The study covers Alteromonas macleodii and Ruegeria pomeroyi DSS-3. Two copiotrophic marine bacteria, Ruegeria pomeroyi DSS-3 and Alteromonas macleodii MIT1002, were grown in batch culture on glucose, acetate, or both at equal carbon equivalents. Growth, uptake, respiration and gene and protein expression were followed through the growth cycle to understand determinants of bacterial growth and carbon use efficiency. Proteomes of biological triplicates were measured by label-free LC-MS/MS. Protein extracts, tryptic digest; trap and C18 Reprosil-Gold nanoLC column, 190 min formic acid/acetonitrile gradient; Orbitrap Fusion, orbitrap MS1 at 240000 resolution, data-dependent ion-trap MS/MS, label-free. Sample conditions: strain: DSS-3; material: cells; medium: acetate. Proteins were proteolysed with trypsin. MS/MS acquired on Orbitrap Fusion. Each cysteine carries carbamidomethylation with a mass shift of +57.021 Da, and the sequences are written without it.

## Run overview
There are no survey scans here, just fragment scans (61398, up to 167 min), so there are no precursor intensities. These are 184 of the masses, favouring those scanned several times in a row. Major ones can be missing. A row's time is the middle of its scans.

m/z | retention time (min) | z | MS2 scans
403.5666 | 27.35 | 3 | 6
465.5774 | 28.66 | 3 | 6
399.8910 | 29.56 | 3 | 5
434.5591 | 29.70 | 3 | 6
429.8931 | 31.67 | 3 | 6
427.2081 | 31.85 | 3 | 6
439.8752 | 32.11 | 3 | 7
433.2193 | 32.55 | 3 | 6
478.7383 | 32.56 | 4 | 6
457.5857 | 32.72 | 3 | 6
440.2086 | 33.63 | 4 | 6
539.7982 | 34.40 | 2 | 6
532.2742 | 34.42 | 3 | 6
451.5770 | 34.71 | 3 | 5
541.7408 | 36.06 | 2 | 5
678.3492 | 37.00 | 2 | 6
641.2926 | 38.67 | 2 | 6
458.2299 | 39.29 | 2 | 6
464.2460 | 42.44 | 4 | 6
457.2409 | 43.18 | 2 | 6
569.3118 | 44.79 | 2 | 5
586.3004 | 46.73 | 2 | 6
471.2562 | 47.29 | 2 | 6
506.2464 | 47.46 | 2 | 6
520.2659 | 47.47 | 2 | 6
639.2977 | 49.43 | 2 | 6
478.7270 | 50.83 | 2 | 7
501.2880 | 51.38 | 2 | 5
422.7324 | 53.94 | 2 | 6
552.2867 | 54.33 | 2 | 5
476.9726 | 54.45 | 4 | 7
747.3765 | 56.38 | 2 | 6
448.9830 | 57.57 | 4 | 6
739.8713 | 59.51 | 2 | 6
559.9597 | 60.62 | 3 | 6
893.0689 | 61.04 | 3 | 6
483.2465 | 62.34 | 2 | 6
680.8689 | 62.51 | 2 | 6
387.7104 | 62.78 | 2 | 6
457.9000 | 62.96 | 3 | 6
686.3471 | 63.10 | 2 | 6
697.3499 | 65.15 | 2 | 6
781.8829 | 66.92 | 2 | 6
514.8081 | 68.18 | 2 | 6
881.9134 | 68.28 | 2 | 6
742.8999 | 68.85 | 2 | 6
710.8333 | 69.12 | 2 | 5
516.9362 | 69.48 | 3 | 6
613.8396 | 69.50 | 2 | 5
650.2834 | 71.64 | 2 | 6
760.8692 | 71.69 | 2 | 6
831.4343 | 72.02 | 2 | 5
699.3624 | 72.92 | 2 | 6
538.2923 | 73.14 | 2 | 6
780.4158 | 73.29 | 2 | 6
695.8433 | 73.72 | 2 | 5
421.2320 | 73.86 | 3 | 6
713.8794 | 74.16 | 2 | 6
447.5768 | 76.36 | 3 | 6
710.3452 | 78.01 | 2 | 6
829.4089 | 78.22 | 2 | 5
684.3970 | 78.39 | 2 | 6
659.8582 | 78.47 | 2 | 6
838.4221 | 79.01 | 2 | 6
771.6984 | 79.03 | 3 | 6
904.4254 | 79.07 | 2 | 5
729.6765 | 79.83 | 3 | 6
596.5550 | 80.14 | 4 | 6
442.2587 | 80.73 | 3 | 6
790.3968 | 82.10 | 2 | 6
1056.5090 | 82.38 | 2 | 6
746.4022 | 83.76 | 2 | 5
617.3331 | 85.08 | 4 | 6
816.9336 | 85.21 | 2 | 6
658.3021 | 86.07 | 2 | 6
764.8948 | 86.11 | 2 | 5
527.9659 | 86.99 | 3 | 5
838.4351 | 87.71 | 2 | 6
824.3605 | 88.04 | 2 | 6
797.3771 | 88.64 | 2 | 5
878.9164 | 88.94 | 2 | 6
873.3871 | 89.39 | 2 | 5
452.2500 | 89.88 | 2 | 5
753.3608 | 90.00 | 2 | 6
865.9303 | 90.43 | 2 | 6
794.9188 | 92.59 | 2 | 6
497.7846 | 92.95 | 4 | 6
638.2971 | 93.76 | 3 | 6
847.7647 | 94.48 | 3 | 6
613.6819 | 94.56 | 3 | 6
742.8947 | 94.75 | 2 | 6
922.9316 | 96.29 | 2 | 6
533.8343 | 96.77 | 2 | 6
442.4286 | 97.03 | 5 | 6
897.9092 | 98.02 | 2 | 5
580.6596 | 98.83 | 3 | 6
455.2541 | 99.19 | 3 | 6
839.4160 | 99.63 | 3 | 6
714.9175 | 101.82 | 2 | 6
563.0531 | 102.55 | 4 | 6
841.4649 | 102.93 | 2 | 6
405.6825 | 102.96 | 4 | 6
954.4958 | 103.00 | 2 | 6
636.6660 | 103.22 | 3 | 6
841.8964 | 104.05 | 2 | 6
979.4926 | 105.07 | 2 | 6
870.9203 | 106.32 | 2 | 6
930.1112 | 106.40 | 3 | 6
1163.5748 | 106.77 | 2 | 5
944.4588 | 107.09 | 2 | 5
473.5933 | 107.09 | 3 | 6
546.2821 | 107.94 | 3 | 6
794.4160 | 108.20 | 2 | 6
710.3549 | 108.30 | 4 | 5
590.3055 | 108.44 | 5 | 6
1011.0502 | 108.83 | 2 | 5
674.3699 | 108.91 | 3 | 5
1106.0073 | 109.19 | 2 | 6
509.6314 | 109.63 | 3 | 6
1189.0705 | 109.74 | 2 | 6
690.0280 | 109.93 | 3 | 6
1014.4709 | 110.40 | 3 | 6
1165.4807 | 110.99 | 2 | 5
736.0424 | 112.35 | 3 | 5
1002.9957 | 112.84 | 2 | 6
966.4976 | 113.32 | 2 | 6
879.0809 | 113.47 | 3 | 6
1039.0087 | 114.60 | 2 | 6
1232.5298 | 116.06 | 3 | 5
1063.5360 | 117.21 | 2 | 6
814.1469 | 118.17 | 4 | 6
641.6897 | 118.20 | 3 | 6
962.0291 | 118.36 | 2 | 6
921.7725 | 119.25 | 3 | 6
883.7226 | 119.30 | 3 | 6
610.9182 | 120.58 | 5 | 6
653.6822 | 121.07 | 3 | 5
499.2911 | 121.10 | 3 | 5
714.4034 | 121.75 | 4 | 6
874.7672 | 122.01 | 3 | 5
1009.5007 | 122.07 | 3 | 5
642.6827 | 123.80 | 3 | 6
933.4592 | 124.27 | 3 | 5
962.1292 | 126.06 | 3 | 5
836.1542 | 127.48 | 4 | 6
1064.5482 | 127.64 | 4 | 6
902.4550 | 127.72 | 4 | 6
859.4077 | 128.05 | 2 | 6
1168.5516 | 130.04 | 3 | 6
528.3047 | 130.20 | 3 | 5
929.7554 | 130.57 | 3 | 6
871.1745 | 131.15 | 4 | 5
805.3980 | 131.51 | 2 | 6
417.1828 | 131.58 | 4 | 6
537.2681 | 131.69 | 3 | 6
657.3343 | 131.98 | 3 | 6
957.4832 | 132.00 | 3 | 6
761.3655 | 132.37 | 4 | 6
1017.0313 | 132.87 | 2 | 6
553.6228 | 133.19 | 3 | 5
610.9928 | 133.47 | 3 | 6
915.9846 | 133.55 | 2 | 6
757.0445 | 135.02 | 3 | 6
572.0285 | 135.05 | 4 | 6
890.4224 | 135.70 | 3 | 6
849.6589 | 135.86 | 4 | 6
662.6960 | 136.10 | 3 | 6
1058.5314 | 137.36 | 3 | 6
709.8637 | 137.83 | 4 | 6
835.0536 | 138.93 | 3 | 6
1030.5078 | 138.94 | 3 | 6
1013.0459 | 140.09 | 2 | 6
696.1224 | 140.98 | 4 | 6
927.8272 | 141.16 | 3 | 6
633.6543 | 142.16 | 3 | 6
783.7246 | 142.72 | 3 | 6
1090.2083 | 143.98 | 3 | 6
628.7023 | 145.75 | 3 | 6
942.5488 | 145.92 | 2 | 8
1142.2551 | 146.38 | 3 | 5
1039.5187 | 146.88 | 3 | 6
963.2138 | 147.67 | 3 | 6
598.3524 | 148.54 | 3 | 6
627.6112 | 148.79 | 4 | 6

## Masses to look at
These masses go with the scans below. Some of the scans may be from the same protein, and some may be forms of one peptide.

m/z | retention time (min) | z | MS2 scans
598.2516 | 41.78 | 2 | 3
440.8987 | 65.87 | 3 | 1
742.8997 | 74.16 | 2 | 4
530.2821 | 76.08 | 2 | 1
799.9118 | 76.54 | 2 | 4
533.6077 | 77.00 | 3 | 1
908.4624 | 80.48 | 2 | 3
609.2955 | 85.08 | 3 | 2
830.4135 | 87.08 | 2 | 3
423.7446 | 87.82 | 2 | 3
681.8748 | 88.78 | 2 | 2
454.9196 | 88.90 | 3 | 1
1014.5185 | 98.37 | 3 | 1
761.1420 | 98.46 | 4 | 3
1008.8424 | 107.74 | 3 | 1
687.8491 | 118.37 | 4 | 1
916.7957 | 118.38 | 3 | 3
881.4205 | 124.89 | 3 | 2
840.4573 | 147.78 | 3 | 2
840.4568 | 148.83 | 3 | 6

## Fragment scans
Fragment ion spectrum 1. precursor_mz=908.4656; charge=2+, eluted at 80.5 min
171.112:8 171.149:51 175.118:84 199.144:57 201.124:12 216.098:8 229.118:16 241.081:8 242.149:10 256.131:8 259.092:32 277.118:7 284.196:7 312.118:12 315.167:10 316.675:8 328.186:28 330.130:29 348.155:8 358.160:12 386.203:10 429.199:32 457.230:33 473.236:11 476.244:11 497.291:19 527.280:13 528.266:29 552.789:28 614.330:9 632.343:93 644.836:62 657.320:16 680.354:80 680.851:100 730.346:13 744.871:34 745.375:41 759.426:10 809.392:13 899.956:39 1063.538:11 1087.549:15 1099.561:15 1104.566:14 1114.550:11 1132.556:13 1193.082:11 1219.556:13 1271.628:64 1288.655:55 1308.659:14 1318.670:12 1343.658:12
Candidate: VVEEAPSPFLDEATRR
Probability correct: 0.99
From: Propionyl-CoA carboxylase alpha chain (pccA, Q5LUF3)
Fragment ions:
171.15 → a2
175.12 → y1
199.14 → b2
201.12 → internal VE-CO
229.12 → internal VE
241.08 → internal EE-H2O
256.13 → internal APS
259.09 → internal EE
312.12 → internal EEA-H2O
328.19 → b3
330.13 → internal EEA
358.16 → internal VEE
429.20 → internal VEEA
457.23 → b4
473.24 → internal PFLD
528.27 → b5
552.79 → y9++
614.33 → y5-H2O
632.34 → y5
644.84 → y11++
657.32 → internal PSPFLD
680.35 → y12++
680.85 → y12++ M+1
730.35 → y6-NH3
744.87 → y13++
745.38 → y13++ M+1
809.39 → b8
899.96 → precursor-NH3++
1087.55 → y9-NH3
1104.57 → y9
1271.63 → y11-NH3
1288.66 → y11

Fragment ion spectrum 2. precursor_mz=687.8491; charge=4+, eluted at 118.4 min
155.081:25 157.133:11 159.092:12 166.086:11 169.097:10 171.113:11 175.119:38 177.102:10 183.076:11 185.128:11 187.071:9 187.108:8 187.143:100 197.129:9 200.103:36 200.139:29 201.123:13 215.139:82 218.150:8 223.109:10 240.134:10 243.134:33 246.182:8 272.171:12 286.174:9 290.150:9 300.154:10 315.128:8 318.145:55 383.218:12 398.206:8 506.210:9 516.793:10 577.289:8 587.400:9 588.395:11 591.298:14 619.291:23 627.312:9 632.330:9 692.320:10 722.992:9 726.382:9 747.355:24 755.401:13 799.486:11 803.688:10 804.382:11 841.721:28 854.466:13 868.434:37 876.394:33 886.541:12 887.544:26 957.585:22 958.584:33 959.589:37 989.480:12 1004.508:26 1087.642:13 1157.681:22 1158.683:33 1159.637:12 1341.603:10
Candidate: KIAQEANVSTVPGYMGLIEDADEAVK
Probability correct: 0.90
From: Propionyl-CoA carboxylase alpha chain (pccA, Q5LUF3)
Fragment ions:
246.18 → y2
632.33 → y6
747.36 → y7
755.40 → b7
804.38 → y15++
854.47 → b8
876.39 → y8
989.48 → y9

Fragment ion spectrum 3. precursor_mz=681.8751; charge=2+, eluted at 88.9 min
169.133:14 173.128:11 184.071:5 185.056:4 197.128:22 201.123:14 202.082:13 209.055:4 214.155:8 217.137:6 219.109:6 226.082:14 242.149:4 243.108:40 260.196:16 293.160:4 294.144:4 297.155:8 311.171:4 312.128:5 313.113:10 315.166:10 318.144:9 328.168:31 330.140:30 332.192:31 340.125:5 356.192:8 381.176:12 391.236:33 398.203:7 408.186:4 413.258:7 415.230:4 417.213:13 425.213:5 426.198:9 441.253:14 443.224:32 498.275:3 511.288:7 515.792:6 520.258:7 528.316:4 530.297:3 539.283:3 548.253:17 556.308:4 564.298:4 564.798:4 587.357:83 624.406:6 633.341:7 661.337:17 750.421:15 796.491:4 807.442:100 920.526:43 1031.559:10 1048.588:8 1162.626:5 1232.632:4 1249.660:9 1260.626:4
Candidate: ISNQIGYPVMIK
Probability correct: 0.99
From: Propionyl-CoA carboxylase alpha chain (pccA, Q5LUF3)
Fragment ions:
169.13 → internal PV-CO
173.13 → a2
184.07 → internal SN-H2O
197.13 → internal PV
201.12 → b2
202.08 → internal SN
214.16 → internal QI-CO
242.15 → internal QI
243.11 → internal NQ
260.20 → y2
297.16 → b3-H2O
312.13 → internal SNQ-H2O
315.17 → b3
318.14 → internal GYP
328.17 → internal PVM
330.14 → internal SNQ
356.19 → internal NQI
391.24 → y3
415.23 → a4
417.21 → internal GYPV
425.21 → b4-H2O
426.20 → b4-NH3
441.25 → internal PVMI
443.22 → b4
528.32 → a5
539.28 → b5-NH3
556.31 → b5
587.36 → y5
750.42 → y6
807.44 → y7
920.53 → y8
1031.56 → y9-NH3
1048.59 → y9
1162.63 → y10
1232.63 → y11-NH3
1249.66 → y11

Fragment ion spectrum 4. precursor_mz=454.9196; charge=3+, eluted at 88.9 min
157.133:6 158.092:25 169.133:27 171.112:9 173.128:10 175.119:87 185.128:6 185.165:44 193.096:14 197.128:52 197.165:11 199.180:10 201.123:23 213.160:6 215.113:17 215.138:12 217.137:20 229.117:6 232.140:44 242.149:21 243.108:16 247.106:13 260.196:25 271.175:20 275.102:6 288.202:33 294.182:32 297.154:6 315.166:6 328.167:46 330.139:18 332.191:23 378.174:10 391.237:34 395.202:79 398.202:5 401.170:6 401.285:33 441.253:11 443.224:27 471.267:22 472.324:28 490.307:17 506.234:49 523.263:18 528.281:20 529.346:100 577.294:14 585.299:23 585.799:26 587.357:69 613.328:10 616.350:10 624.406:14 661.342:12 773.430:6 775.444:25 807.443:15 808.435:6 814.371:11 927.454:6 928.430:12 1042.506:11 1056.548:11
The same neutral mass as scan 3, at another charge and at about the same time. Shared peaks include scan 3's b2, b3, b4, y2, y3, y5 and y7.
Candidate: ISNQIGYPVMIK
Probability correct: 0.99
From: Propionyl-CoA carboxylase alpha chain (pccA, Q5LUF3)
Fragment ions:
173.13 → a2
201.12 → b2
260.20 → y2
294.18 → y5++
297.15 → b3-H2O
315.17 → b3
391.24 → y3
443.22 → b4
490.31 → y4
587.36 → y5
613.33 → b6
807.44 → y7

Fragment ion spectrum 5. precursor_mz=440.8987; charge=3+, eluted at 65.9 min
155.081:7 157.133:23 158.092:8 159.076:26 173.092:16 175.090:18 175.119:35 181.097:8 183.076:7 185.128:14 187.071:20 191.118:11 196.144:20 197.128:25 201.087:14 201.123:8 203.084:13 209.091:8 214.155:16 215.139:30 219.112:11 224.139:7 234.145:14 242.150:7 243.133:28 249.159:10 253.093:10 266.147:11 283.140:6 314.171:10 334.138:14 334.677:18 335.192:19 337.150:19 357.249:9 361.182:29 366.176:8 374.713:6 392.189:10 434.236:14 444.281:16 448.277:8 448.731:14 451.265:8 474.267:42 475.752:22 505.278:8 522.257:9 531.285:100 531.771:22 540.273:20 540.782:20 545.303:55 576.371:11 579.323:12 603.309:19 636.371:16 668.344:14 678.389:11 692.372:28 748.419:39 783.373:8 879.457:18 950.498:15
Candidate: GAIEAMGDKITSK
Probability correct: 0.99
From: Propionyl-CoA carboxylase alpha chain (pccA, Q5LUF3)
Fragment ions:
214.16 → a3
224.14 → b3-H2O
234.15 → y2
242.15 → b3
314.17 → internal AIE
335.19 → y3
374.71 → y7++
448.28 → y4
475.75 → y9++
540.27 → y10++
576.37 → y5
748.42 → y7
879.46 → y8
950.50 → y9

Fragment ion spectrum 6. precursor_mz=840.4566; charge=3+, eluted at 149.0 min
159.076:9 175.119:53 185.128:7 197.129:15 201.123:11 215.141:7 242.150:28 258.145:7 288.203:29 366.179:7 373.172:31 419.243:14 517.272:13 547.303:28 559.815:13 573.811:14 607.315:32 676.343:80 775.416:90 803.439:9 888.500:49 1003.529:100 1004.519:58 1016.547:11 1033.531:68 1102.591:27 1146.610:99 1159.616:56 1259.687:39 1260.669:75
Candidate: LQVEHPVTELITGVDLVEQMIR
Probability correct: 0.99
From: Propionyl-CoA carboxylase alpha chain (pccA, Q5LUF3)
Fragment ions:
159.08 → internal TG
175.12 → y1
197.13 → internal PV
201.12 → internal VT
215.14 → internal IT
242.15 → b2
258.15 → internal TGV
288.20 → y2
366.18 → internal VEH
373.17 → internal TGVD
419.24 → y3
517.27 → b9++
547.30 → y4
573.81 → b10++
607.32 → b5
676.34 → y5
775.42 → y6
803.44 → b7
888.50 → y7
1003.53 → y8
1016.55 → y18-H2O++
1033.53 → b9
1102.59 → y9
1146.61 → b10
1159.62 → y10
1259.69 → b11
1260.67 → y11

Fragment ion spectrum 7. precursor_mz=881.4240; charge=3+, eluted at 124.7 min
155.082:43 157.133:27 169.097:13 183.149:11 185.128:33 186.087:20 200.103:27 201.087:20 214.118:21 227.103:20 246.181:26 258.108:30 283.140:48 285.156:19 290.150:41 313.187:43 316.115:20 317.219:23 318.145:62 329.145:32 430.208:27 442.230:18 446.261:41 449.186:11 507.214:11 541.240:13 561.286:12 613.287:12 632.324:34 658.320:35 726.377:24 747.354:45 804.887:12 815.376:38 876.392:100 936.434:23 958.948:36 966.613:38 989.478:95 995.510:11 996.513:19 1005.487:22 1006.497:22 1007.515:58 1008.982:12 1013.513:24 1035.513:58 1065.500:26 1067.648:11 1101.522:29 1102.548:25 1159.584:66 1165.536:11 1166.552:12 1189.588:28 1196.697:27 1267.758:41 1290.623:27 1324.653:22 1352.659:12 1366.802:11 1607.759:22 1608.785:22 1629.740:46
Candidate: no reliable match

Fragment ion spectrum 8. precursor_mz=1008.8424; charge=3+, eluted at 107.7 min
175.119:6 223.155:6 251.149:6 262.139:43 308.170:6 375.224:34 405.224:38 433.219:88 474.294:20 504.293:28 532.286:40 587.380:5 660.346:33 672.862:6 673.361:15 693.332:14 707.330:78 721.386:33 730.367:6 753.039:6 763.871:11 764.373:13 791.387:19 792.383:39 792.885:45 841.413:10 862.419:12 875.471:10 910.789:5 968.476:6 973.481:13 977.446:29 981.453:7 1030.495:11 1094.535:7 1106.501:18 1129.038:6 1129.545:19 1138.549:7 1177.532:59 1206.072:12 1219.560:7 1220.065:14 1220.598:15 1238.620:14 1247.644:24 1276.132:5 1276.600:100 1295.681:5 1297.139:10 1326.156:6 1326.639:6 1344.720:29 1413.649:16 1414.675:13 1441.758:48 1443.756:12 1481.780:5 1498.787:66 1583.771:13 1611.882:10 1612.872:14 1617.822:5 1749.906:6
Candidate: (-17.03)-QALHVQMADEAVHIGPPPANQSYIVIDK
Probability correct: 0.99
From: Propionyl-CoA carboxylase alpha chain (pccA, Q5LUF3)
Fragment ions:
223.16 → internal LH-CO
251.15 → internal LH
262.14 → y2
308.17 → internal AVH
375.22 → y3
405.22 → a4
433.22 → b4
474.29 → y4
504.29 → a5
532.29 → b5
587.38 → y5
660.35 → b6
672.86 → y12++
707.33 → b13++
721.39 → y13++
763.87 → b14++
764.37 → b14++ M+1
791.39 → b7
792.38 → b15++
792.89 → b15++ M+1
862.42 → b8
973.48 → b19++
977.45 → b9
1030.50 → b20++
1094.54 → b21++
1106.50 → b10
1129.04 → b22-H2O++
1129.55 → b22-NH3++
1177.53 → b11
1219.56 → b23++
1220.07 → b23++ M+1
1238.62 → y23-NH3++
1247.64 → y11
1276.13 → b24++
1276.60 → b12
1344.72 → y12
1413.65 → b13
1441.76 → y13
1481.78 → y14-NH3
1498.79 → y14
1583.77 → b15
1611.88 → y15
1612.87 → y15 M+1

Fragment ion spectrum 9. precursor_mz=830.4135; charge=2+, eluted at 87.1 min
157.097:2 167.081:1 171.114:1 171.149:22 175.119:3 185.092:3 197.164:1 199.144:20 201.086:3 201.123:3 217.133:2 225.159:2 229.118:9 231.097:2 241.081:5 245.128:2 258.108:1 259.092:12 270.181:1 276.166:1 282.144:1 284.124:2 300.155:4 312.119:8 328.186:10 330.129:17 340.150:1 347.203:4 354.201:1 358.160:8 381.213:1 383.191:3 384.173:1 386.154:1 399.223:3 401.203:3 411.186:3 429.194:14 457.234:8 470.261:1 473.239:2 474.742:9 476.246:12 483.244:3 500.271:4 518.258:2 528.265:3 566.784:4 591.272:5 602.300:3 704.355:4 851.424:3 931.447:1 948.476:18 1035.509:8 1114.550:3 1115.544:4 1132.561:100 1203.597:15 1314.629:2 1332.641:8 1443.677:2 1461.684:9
Relative to scan 1, the neutral mass is about 156.10 Da lighter. Recurring here: that scan's b2, b3, b5 and y1. Shifted by that mass, divided by the ion's charge: scan 1's y5 to 476.25 (y4 here), y9 to 948.48 (y8 here), y9++ to 474.74 (y8++ here), y11 to 1132.56 (y10 here), y11++ to 566.78 (y10++ here).
Candidate: VVEEAPSPFLDEATR
Probability correct: 0.99
From: Propionyl-CoA carboxylase alpha chain (pccA, Q5LUF3)
Fragment ions:
157.10 → internal PS-CO
167.08 → internal PS-H2O
171.15 → a2
175.12 → y1
185.09 → internal PS
199.14 → b2
201.09 → internal EA
201.12 → internal VE-CO
217.13 → internal PF-CO
229.12 → internal VE
231.10 → internal EE-CO
241.08 → internal EE-H2O
245.13 → internal PF
259.09 → internal EE
276.17 → y2
282.14 → internal PSP
312.12 → internal EEA-H2O
328.19 → b3
330.13 → internal EEA
340.15 → internal VEE-H2O
347.20 → y3
358.16 → internal VEE
429.19 → internal VEEA
473.24 → internal PFLD
474.74 → y8++
476.25 → y4
500.27 → a5
518.26 → y9++
528.27 → b5
566.78 → y10++
591.27 → y5
602.30 → y11++
704.36 → y6
851.42 → y7
931.45 → y8-NH3
948.48 → y8
1035.51 → y9
1114.55 → y10-H2O
1115.54 → y10-NH3
1132.56 → y10
1203.60 → y11
1314.63 → y12-H2O
1332.64 → y12
1443.68 → y13-H2O
1461.68 → y13

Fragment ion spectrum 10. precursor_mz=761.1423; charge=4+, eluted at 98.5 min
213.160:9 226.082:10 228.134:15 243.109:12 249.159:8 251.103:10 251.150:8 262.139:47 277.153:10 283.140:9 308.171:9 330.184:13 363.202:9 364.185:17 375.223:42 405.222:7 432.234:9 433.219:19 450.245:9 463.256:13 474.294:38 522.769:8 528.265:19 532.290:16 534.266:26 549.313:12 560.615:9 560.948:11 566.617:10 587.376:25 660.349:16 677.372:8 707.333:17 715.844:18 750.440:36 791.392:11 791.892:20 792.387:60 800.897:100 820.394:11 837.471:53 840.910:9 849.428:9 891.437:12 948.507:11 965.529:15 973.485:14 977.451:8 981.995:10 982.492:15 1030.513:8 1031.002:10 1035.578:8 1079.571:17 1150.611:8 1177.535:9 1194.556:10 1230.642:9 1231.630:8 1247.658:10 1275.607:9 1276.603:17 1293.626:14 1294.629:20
Relative to scan 8, this peptide measures about 17.03 Da heavier. Recurring here: that scan's y2, y3, y4, y5 and y11. Moved by the same mass: that scan's b4 to 450.25, b5 to 549.31, b6 to 677.37, b11 to 1194.56, b12 to 1293.63.
Candidate: QALHVQMADEAVHIGPPPANQSYIVIDK
Probability correct: 0.99
From: Propionyl-CoA carboxylase alpha chain (pccA, Q5LUF3)
Fragment ions:
213.16 → internal IV
228.13 → internal VQ
243.11 → internal NQ
249.16 → internal YI-CO
251.10 → internal SY
251.15 → internal LH
262.14 → y2
277.15 → internal YI
283.14 → internal PAN
308.17 → internal AVH
330.18 → b6-H2O++
363.20 → internal PPPA
364.19 → internal SYI
375.22 → y3
405.22 → internal HIGP
432.23 → b4-H2O
433.22 → b4-NH3
450.25 → b4
463.26 → internal SYIV
474.29 → y4
532.29 → b5-NH3
534.27 → b15+++
549.31 → b5
566.62 → b16+++
587.38 → y5
660.35 → b6-NH3
677.37 → b6
707.33 → b13-NH3++
715.84 → b13++
750.44 → y6
791.39 → b7-NH3
791.89 → b15-H2O++
792.39 → b15-NH3++
800.90 → b15++
837.47 → y7
840.91 → b16-NH3++
849.43 → b16++
948.51 → y8-NH3
965.53 → y8
973.49 → b19-NH3++
977.45 → b9-NH3
982.00 → b19++
982.49 → b19++ M+1
1030.51 → b20-NH3++
1079.57 → y9
1150.61 → y10
1177.54 → b11-NH3
1194.56 → b11
1230.64 → y11-NH3
1247.66 → y11
1275.61 → b12-H2O
1276.60 → b12-NH3
1293.63 → b12
1294.63 → b12 M+1

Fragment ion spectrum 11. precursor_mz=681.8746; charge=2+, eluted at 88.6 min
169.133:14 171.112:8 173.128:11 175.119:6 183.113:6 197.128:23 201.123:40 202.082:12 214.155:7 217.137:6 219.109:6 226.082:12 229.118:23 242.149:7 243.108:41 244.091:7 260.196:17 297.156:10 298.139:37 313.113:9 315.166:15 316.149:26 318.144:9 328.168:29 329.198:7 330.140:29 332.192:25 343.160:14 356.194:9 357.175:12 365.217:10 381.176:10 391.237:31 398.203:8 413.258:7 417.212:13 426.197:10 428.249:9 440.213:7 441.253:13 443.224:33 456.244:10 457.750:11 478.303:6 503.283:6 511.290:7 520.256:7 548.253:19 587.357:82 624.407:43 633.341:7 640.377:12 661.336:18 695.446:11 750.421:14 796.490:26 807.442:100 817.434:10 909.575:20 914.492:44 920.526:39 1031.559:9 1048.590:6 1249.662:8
The same precursor as scan 3 and at about the same time. Shared peaks include scan 3's y2, y3, y5, y6, y7, y8, y9 and y11.
Candidate: ISNQIGYPVMIK
Probability correct: 0.99
From: Propionyl-CoA carboxylase alpha chain (pccA, Q5LUF3)
Fragment ions:
169.13 → internal PV-CO
171.11 → internal IG
173.13 → a2
183.11 → b2-H2O
197.13 → internal PV
201.12 → b2
202.08 → internal SN
214.16 → internal QI-CO
242.15 → internal QI
243.11 → internal NQ
260.20 → y2
297.16 → b3-H2O
298.14 → b3-NH3
315.17 → b3
318.14 → internal GYP
328.17 → internal PVM
330.14 → internal SNQ
356.19 → internal NQI
391.24 → y3
417.21 → internal GYPV
426.20 → b4-NH3
441.25 → internal PVMI
443.22 → b4
587.36 → y5
750.42 → y6
807.44 → y7
920.53 → y8
1031.56 → y9-NH3
1048.59 → y9
1249.66 → y11

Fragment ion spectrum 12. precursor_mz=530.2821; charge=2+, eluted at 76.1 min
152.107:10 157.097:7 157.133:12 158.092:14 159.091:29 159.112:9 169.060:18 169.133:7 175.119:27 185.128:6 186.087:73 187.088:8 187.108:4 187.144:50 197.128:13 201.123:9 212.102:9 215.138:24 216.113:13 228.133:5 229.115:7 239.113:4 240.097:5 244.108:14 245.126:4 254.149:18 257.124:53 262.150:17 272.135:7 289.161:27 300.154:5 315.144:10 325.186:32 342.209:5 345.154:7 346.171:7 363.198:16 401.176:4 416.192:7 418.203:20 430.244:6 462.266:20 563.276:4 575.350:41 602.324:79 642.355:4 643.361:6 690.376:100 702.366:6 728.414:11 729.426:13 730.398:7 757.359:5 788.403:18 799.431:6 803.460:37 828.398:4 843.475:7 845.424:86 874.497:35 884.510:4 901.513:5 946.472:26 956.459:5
Candidate: LTGWAIENR
Probability correct: 0.99
From: Propionyl-CoA carboxylase alpha chain (pccA, Q5LUF3)
Fragment ions:
158.09 → y1-NH3
159.09 → immonium W
175.12 → y1
187.14 → a2
197.13 → b2-H2O
215.14 → b2
254.15 → b3-H2O
272.14 → y2-NH3
289.16 → y2
315.14 → internal GWA
345.15 → internal TGW
401.18 → y3-NH3
416.19 → internal TGWA
418.20 → y3
602.32 → y5
642.36 → b6
788.40 → y6
828.40 → y7-NH3
845.42 → y7
946.47 → y8

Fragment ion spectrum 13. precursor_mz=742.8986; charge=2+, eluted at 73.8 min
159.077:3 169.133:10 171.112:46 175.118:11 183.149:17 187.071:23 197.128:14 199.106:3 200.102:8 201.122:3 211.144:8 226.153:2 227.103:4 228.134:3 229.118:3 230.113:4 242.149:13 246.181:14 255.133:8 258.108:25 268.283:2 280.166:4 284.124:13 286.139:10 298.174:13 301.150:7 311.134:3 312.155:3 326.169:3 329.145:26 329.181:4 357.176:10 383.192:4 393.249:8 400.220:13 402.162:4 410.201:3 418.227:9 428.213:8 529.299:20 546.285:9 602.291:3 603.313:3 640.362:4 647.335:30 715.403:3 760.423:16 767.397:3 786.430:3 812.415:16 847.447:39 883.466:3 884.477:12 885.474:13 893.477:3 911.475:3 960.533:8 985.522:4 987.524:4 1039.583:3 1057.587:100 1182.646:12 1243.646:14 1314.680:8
Candidate: VAAGEPLSITQGDVK
Probability correct: 0.99
From: Propionyl-CoA carboxylase alpha chain (pccA, Q5LUF3)
Fragment ions:
159.08 → internal GE-CO
171.11 → b2
183.15 → internal PL-CO
187.07 → internal GE
199.11 → internal EP-CO
200.10 → internal AAG
201.12 → internal LS
211.14 → internal PL
227.10 → internal EP
230.11 → internal TQ
242.15 → b3
246.18 → y2
258.11 → internal AGE
280.17 → internal PLS-H2O
284.12 → internal GEP
298.17 → internal PLS
329.15 → internal AAGE
400.22 → y4-H2O
402.16 → internal TQGD
410.20 → b5-H2O
418.23 → y4
428.21 → b5
529.30 → y10++
546.29 → y5
640.36 → internal PLSITQ
647.34 → y6
760.42 → y7
847.45 → y8
960.53 → y9
1039.58 → y10-H2O
1057.59 → y10
1243.65 → y12
1314.68 → y13

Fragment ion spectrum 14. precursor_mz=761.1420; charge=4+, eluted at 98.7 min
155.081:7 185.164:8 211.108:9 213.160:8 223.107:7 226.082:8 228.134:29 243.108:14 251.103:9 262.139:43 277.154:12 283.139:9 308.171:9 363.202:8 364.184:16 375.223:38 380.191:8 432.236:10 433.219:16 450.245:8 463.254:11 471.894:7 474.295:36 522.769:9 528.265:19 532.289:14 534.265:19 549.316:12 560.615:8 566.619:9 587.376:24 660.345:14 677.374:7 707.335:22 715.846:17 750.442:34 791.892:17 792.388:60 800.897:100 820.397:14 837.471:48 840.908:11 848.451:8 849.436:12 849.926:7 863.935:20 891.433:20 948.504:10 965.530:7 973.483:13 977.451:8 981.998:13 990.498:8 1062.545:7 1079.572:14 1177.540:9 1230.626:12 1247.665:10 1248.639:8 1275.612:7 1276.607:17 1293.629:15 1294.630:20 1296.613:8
The same precursor as scan 10 and at about the same time. The peaks in common include that scan's y3, y4, y5, y6, y7, y8, y9 and y11.
Candidate: QALHVQMADEAVHIGPPPANQSYIVIDK
Probability correct: 0.99
From: Propionyl-CoA carboxylase alpha chain (pccA, Q5LUF3)
Fragment ions:
155.08 → internal GP
185.16 → internal IV-CO
213.16 → internal IV
223.11 → internal SY-CO
228.13 → internal VQ
243.11 → internal NQ
251.10 → internal SY
262.14 → y2
277.15 → internal YI
283.14 → internal PAN
308.17 → internal AVH
363.20 → internal PPPA
364.18 → internal SYI
375.22 → y3
380.19 → internal PPAN
432.24 → b4-H2O
433.22 → b4-NH3
450.25 → b4
463.25 → internal SYIV
474.30 → y4
532.29 → b5-NH3
534.27 → b15+++
549.32 → b5
566.62 → b16+++
587.38 → y5
660.35 → b6-NH3
677.37 → b6
707.34 → b13-NH3++
715.85 → b13++
750.44 → y6
791.89 → b15-H2O++
792.39 → b15-NH3++
800.90 → b15++
837.47 → y7
840.91 → b16-NH3++
948.50 → y8-NH3
965.53 → y8
973.48 → b19-NH3++
977.45 → b9-NH3
982.00 → b19++
1062.55 → y9-NH3
1079.57 → y9
1177.54 → b11-NH3
1230.63 → y11-NH3
1247.67 → y11
1275.61 → b12-H2O
1276.61 → b12-NH3
1293.63 → b12
1294.63 → b12 M+1

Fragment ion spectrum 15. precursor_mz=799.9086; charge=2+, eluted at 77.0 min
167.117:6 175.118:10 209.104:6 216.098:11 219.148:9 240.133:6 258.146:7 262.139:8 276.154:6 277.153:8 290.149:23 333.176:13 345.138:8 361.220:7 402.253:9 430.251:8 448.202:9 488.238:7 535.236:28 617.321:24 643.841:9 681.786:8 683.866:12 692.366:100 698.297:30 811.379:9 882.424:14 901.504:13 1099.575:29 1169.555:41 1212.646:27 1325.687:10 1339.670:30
Candidate: KMGISTVAIYSDADK
Probability correct: 0.99
From: Propionyl-CoA carboxylase alpha chain (pccA, Q5LUF3)
Fragment ions:
240.13 → internal GIS-H2O
258.15 → internal GIS
262.14 → y2
333.18 → y3
402.25 → a4
430.25 → b4
448.20 → y4
535.24 → y5
698.30 → y6
811.38 → y7
882.42 → y8
901.50 → b9
1169.56 → y11
1339.67 → y13

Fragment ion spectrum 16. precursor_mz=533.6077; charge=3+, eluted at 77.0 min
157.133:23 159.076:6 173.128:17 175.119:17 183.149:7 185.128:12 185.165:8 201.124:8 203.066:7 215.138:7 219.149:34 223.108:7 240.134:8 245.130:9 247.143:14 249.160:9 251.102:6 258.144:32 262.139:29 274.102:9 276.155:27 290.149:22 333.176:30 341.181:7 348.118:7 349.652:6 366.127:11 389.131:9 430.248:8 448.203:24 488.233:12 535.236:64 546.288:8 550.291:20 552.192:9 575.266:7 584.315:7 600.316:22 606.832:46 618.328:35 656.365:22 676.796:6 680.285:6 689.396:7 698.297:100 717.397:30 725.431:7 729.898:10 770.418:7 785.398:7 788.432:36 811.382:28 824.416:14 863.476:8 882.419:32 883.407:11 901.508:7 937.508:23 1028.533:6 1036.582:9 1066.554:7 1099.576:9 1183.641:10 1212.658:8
Same neutral mass as scan 15, in a different charge state and at about the same time. Shared peaks include scan 15's b9, y2, y3, y4, y5, y6, y7 and y8.
Candidate: KMGISTVAIYSDADK
Probability correct: 0.99
From: Propionyl-CoA carboxylase alpha chain (pccA, Q5LUF3)
Fragment ions:
157.13 → internal AI-CO
173.13 → internal IS-CO
185.13 → internal AI
201.12 → internal IS
203.07 → internal SD
223.11 → internal YS-CO
240.13 → internal GIS-H2O
251.10 → internal YS
258.14 → internal GIS
262.14 → y2
274.10 → internal SDA
333.18 → y3
348.12 → internal YSD-H2O
349.65 → y6++
366.13 → internal YSD
389.13 → internal SDAD
430.25 → b4
448.20 → y4
535.24 → y5
600.32 → b6-H2O
618.33 → b6
680.29 → y6-H2O
689.40 → a7
698.30 → y6
717.40 → b7
770.42 → b8-H2O
788.43 → b8
811.38 → y7
882.42 → y8
901.51 → b9
Likely co-fragmented peptide: AAFVLASRPISPDEK, 3+, precursor 534.29. Ions: y2 276.16, b3 290.15, y4 488.23, y5 575.27, y7 785.40, y9 1028.53, y10 1099.58, y11 1212.66

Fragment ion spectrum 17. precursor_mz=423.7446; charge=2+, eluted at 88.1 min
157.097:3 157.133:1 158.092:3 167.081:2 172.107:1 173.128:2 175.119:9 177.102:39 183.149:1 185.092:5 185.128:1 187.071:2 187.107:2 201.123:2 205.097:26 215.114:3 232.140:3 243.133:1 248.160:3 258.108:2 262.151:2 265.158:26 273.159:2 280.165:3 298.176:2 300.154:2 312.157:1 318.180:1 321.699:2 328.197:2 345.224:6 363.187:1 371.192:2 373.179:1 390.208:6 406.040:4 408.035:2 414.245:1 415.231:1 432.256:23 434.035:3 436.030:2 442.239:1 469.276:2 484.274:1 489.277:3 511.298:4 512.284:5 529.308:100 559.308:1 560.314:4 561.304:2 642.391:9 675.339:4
Candidate: GFLPSIGR
Probability correct: 0.99
From: Propionyl-CoA carboxylase alpha chain (pccA, Q5LUF3)
Fragment ions:
157.10 → internal PS-CO
158.09 → y1-NH3
167.08 → internal PS-H2O
173.13 → internal SI-CO
175.12 → y1
177.10 → a2
185.09 → internal PS
201.12 → internal SI
205.10 → b2
215.11 → y2-NH3
232.14 → y2
265.16 → y5++
280.17 → internal LPS-H2O
298.18 → internal LPS
318.18 → b3
321.70 → y6++
328.20 → y3-NH3
345.22 → y3
414.25 → y4-H2O
415.23 → b4
432.26 → y4
511.30 → y5-H2O
512.28 → y5-NH3
529.31 → y5
642.39 → y6
Likely co-fragmented peptide: LAGELLDAVQSR, 3+, precursor 424.57. Ions: b2 185.13, y2 262.15, b4 371.19, y3 390.21, b5 484.27, y4 489.28, y5 560.31, y6 675.34

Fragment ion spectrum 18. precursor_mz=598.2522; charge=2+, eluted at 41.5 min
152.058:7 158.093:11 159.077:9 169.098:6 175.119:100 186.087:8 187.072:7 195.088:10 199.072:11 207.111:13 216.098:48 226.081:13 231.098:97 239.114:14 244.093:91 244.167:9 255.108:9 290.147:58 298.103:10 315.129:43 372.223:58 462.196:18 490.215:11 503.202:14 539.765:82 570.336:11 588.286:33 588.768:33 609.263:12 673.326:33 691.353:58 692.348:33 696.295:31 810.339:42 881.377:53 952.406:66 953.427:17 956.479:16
Candidate: NEAANSFGDDR
Probability correct: 0.99
From: Propionyl-CoA carboxylase alpha chain (pccA, Q5LUF3)
Fragment ions:
158.09 → y1-NH3
175.12 → y1
186.09 → internal AN
216.10 → a2
226.08 → b2-H2O
244.09 → b2
290.15 → y2
298.10 → b3-NH3
315.13 → b3
462.20 → y4
609.26 → y5
696.30 → y6
810.34 → y7
881.38 → y8
952.41 → y9

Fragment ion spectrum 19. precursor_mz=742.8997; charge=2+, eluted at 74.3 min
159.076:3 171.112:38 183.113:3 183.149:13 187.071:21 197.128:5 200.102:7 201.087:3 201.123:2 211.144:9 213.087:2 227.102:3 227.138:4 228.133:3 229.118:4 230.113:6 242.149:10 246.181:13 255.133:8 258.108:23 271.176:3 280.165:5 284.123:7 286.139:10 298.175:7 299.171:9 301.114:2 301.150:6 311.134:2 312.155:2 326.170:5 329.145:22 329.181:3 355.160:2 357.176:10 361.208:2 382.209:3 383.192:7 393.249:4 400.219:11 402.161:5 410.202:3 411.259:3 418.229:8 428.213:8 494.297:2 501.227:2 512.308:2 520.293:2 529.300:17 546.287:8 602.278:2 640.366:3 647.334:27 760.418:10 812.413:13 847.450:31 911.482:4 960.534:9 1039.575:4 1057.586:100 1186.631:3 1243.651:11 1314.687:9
The same precursor as scan 13. Recurring here: scan 13's y6, y7, y8, y9, y10, y10++, y12 and y13.
Candidate: VAAGEPLSITQGDVK
Probability correct: 0.99
From: Propionyl-CoA carboxylase alpha chain (pccA, Q5LUF3)
Fragment ions:
159.08 → internal GE-CO
171.11 → b2
183.11 → internal LS-H2O
183.15 → internal PL-CO
187.07 → internal GE
200.10 → internal AAG
201.12 → internal LS
211.14 → internal PL
227.10 → internal EP
230.11 → internal TQ
242.15 → b3
246.18 → y2
258.11 → internal AGE
271.18 → a4
280.17 → internal PLS-H2O
284.12 → internal GEP
298.18 → internal PLS
299.17 → b4
301.11 → internal QGD
329.15 → internal AAGE
355.16 → internal AGEP
361.21 → y3
400.22 → y4-H2O
402.16 → internal TQGD
410.20 → b5-H2O
411.26 → internal PLSI
418.23 → y4
428.21 → b5
512.31 → internal PLSIT
520.29 → y10-H2O++
529.30 → y10++
546.29 → y5
640.37 → internal PLSITQ
647.33 → y6
760.42 → y7
847.45 → y8
960.53 → y9
1039.58 → y10-H2O
1057.59 → y10
1186.63 → y11
1243.65 → y12
1314.69 → y13

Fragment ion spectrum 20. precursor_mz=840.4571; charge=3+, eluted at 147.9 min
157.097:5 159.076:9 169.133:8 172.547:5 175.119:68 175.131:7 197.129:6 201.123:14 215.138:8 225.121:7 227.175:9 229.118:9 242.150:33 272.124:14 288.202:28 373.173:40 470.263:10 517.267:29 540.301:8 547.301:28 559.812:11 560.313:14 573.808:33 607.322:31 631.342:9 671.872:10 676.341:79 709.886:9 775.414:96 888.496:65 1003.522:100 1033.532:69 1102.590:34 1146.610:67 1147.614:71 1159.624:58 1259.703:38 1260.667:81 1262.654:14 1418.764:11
The same precursor as scan 6. Shared peaks include that scan's y4, y5, y6, y7, y8, y9, y10 and y11.
Candidate: LQVEHPVTELITGVDLVEQMIR
Probability correct: 0.99
From: Propionyl-CoA carboxylase alpha chain (pccA, Q5LUF3)
Fragment ions:
157.10 → internal GV
159.08 → internal TG
169.13 → internal PV-CO
175.12 → y1
197.13 → internal PV
201.12 → internal VT
215.14 → internal IT
225.12 → b2-NH3
227.18 → internal LI
229.12 → internal VE
242.15 → b2
272.12 → internal GVD
288.20 → y2
373.17 → internal TGVD
470.26 → b4
517.27 → b9++
540.30 → internal PVTEL
547.30 → y4
573.81 → b10++
607.32 → b5
671.87 → b12-H2O++
676.34 → y5
775.41 → y6
888.50 → y7
1003.52 → y8
1033.53 → b9
1102.59 → y9
1146.61 → b10
1147.61 → b10 M+1
1159.62 → y10
1259.70 → b11
1260.67 → y11

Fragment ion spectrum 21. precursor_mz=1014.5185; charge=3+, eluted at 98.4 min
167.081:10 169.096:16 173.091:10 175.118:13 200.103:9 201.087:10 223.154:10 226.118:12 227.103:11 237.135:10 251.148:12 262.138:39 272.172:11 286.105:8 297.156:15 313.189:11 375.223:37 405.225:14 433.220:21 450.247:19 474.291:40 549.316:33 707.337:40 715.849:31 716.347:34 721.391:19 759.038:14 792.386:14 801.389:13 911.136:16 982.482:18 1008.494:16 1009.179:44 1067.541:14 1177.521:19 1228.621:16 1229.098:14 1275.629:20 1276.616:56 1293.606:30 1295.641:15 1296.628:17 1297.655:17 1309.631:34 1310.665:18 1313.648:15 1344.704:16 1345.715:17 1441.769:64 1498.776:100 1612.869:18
Same neutral mass as scan 14, at another charge and at about the same time. Shared peaks include that scan's b4, b5, b12, b13++, y2, y3 and y4.
Candidate: QALHVQMADEAVHIGPPPANQSYIVIDK
Probability correct: 0.90
From: Propionyl-CoA carboxylase alpha chain (pccA, Q5LUF3)
Fragment ions:
169.10 → internal PA
173.09 → internal EA-CO
200.10 → b2
201.09 → internal EA
223.15 → internal LH-CO
237.14 → internal HV
251.15 → internal LH
262.14 → y2
313.19 → b3
375.22 → y3
405.23 → internal HIGP
433.22 → b4-NH3
450.25 → b4
474.29 → y4
549.32 → b5
707.34 → b13-NH3++
715.85 → b13++
716.35 → b13++ M+1
721.39 → y13++
792.39 → b15-NH3++
1177.52 → b11-NH3
1275.63 → b12-H2O
1276.62 → b12-NH3
1293.61 → b12
1344.70 → y12
1345.72 → y12 M+1
1441.77 → y13
1498.78 → y14

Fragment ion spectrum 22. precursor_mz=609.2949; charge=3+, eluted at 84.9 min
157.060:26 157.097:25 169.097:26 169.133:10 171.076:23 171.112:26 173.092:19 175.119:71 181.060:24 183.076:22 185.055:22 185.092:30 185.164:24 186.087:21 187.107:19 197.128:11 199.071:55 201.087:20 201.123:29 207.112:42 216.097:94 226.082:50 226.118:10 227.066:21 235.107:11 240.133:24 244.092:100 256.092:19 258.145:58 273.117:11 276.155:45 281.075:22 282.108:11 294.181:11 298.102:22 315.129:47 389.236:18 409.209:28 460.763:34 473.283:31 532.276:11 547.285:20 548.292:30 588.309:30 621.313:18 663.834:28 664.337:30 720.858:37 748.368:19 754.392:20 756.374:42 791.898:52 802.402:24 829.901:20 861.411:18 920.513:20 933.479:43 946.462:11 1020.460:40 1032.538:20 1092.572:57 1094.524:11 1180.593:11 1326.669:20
Against scan 18, the neutral mass is about 630.37 Da heavier. Recurring here: scan 18's b2 and b3. Shifted by that mass: that scan's y2 to 920.51 (y7 here), y4 to 1092.57 (y9 here), y6 to 1326.67 (y11 here).
Candidate: NEAANSFGDDRIFIEK
Probability correct: 0.99
From: Propionyl-CoA carboxylase alpha chain (pccA, Q5LUF3)
Fragment ions:
173.09 → internal EA-CO
183.08 → internal EA-H2O
186.09 → internal AN
201.09 → internal EA
207.11 → internal SF-CO
216.10 → a2
226.08 → b2-H2O
227.07 → b2-NH3
235.11 → internal SF
244.09 → b2
258.15 → y2-H2O
273.12 → internal ANS
276.16 → y2
298.10 → b3-NH3
315.13 → b3
389.24 → y3
460.76 → y7++
663.83 → y11++
664.34 → y11++ M+1
720.86 → y12++
756.37 → y13++
791.90 → y14++
920.51 → y7
1092.57 → y9
1326.67 → y11

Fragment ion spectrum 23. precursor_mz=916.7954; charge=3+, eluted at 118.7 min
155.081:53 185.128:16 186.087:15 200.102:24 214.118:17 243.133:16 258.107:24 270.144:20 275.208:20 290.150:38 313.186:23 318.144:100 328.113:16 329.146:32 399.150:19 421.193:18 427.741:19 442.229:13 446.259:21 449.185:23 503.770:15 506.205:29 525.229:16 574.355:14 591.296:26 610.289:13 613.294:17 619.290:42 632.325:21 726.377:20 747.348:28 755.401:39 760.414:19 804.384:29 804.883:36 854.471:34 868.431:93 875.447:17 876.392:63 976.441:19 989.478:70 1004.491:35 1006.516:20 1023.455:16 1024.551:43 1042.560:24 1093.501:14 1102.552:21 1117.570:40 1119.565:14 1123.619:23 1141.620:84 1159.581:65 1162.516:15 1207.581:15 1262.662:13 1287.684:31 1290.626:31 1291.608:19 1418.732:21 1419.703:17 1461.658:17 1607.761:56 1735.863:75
Same neutral mass as scan 2, in a different charge state and at about the same time. Shared peaks include that scan's b7, b8, y6, y7, y8, y9 and y15++.
Candidate: KIAQEANVSTVPGYMGLIEDADEAVK
Probability correct: 0.90
From: Propionyl-CoA carboxylase alpha chain (pccA, Q5LUF3)
Fragment ions:
313.19 → internal IAQ
318.14 → internal PGY
329.15 → internal AQE
427.74 → b8++
442.23 → internal IAQE
446.26 → y4
449.19 → internal PGYM
506.21 → internal PGYMG
619.29 → internal PGYMGL
632.33 → y6
747.35 → y7
755.40 → b7
804.38 → y15++
804.88 → y15++ M+1
854.47 → b8
876.39 → y8
989.48 → y9
1024.55 → b10-H2O
1042.56 → b10
1102.55 → y10
1123.62 → b11-H2O
1141.62 → b11
1159.58 → y11
1207.58 → b23-H2O++
1290.63 → y12
1607.76 → y15

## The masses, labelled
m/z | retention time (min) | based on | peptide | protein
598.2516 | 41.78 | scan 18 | NEAANSFGDDR | pccA
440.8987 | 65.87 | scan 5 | GAIEAMGDKITSK | pccA
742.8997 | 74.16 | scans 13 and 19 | VAAGEPLSITQGDVK | pccA
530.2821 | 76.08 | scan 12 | LTGWAIENR | pccA
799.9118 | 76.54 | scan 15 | KMGISTVAIYSDADK | pccA
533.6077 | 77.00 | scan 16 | KMGISTVAIYSDADK | pccA
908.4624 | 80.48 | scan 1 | VVEEAPSPFLDEATRR | pccA
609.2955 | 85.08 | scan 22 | NEAANSFGDDRIFIEK | pccA
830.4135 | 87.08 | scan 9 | VVEEAPSPFLDEATR | pccA
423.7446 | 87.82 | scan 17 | GFLPSIGR | pccA
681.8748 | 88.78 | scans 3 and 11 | ISNQIGYPVMIK | pccA
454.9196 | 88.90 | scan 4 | ISNQIGYPVMIK | pccA
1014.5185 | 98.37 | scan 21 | QALHVQMADEAVHIGPPPANQSYIVIDK | pccA
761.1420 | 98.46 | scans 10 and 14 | QALHVQMADEAVHIGPPPANQSYIVIDK | pccA
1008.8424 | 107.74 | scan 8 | (-17.03)-QALHVQMADEAVHIGPPPANQSYIVIDK | pccA
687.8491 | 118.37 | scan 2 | KIAQEANVSTVPGYMGLIEDADEAVK | pccA
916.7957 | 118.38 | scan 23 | KIAQEANVSTVPGYMGLIEDADEAVK | pccA
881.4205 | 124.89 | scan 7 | not assigned | -
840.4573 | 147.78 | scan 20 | LQVEHPVTELITGVDLVEQMIR | pccA
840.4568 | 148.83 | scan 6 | LQVEHPVTELITGVDLVEQMIR | pccA

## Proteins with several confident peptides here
- Scans 1, 2, 3, 4, 5, 6, 8, 9, 10, 11, 12, 13, 14, 15, 16, 17, 18, 19, 20, 21, 22 and 23: 13 peptides of Propionyl-CoA carboxylase alpha chain (pccA, Q5LUF3). These scans cover residues 23-65, 108-158, 186-201, 238-253, 293-338 and 347-354 of its 681 residues.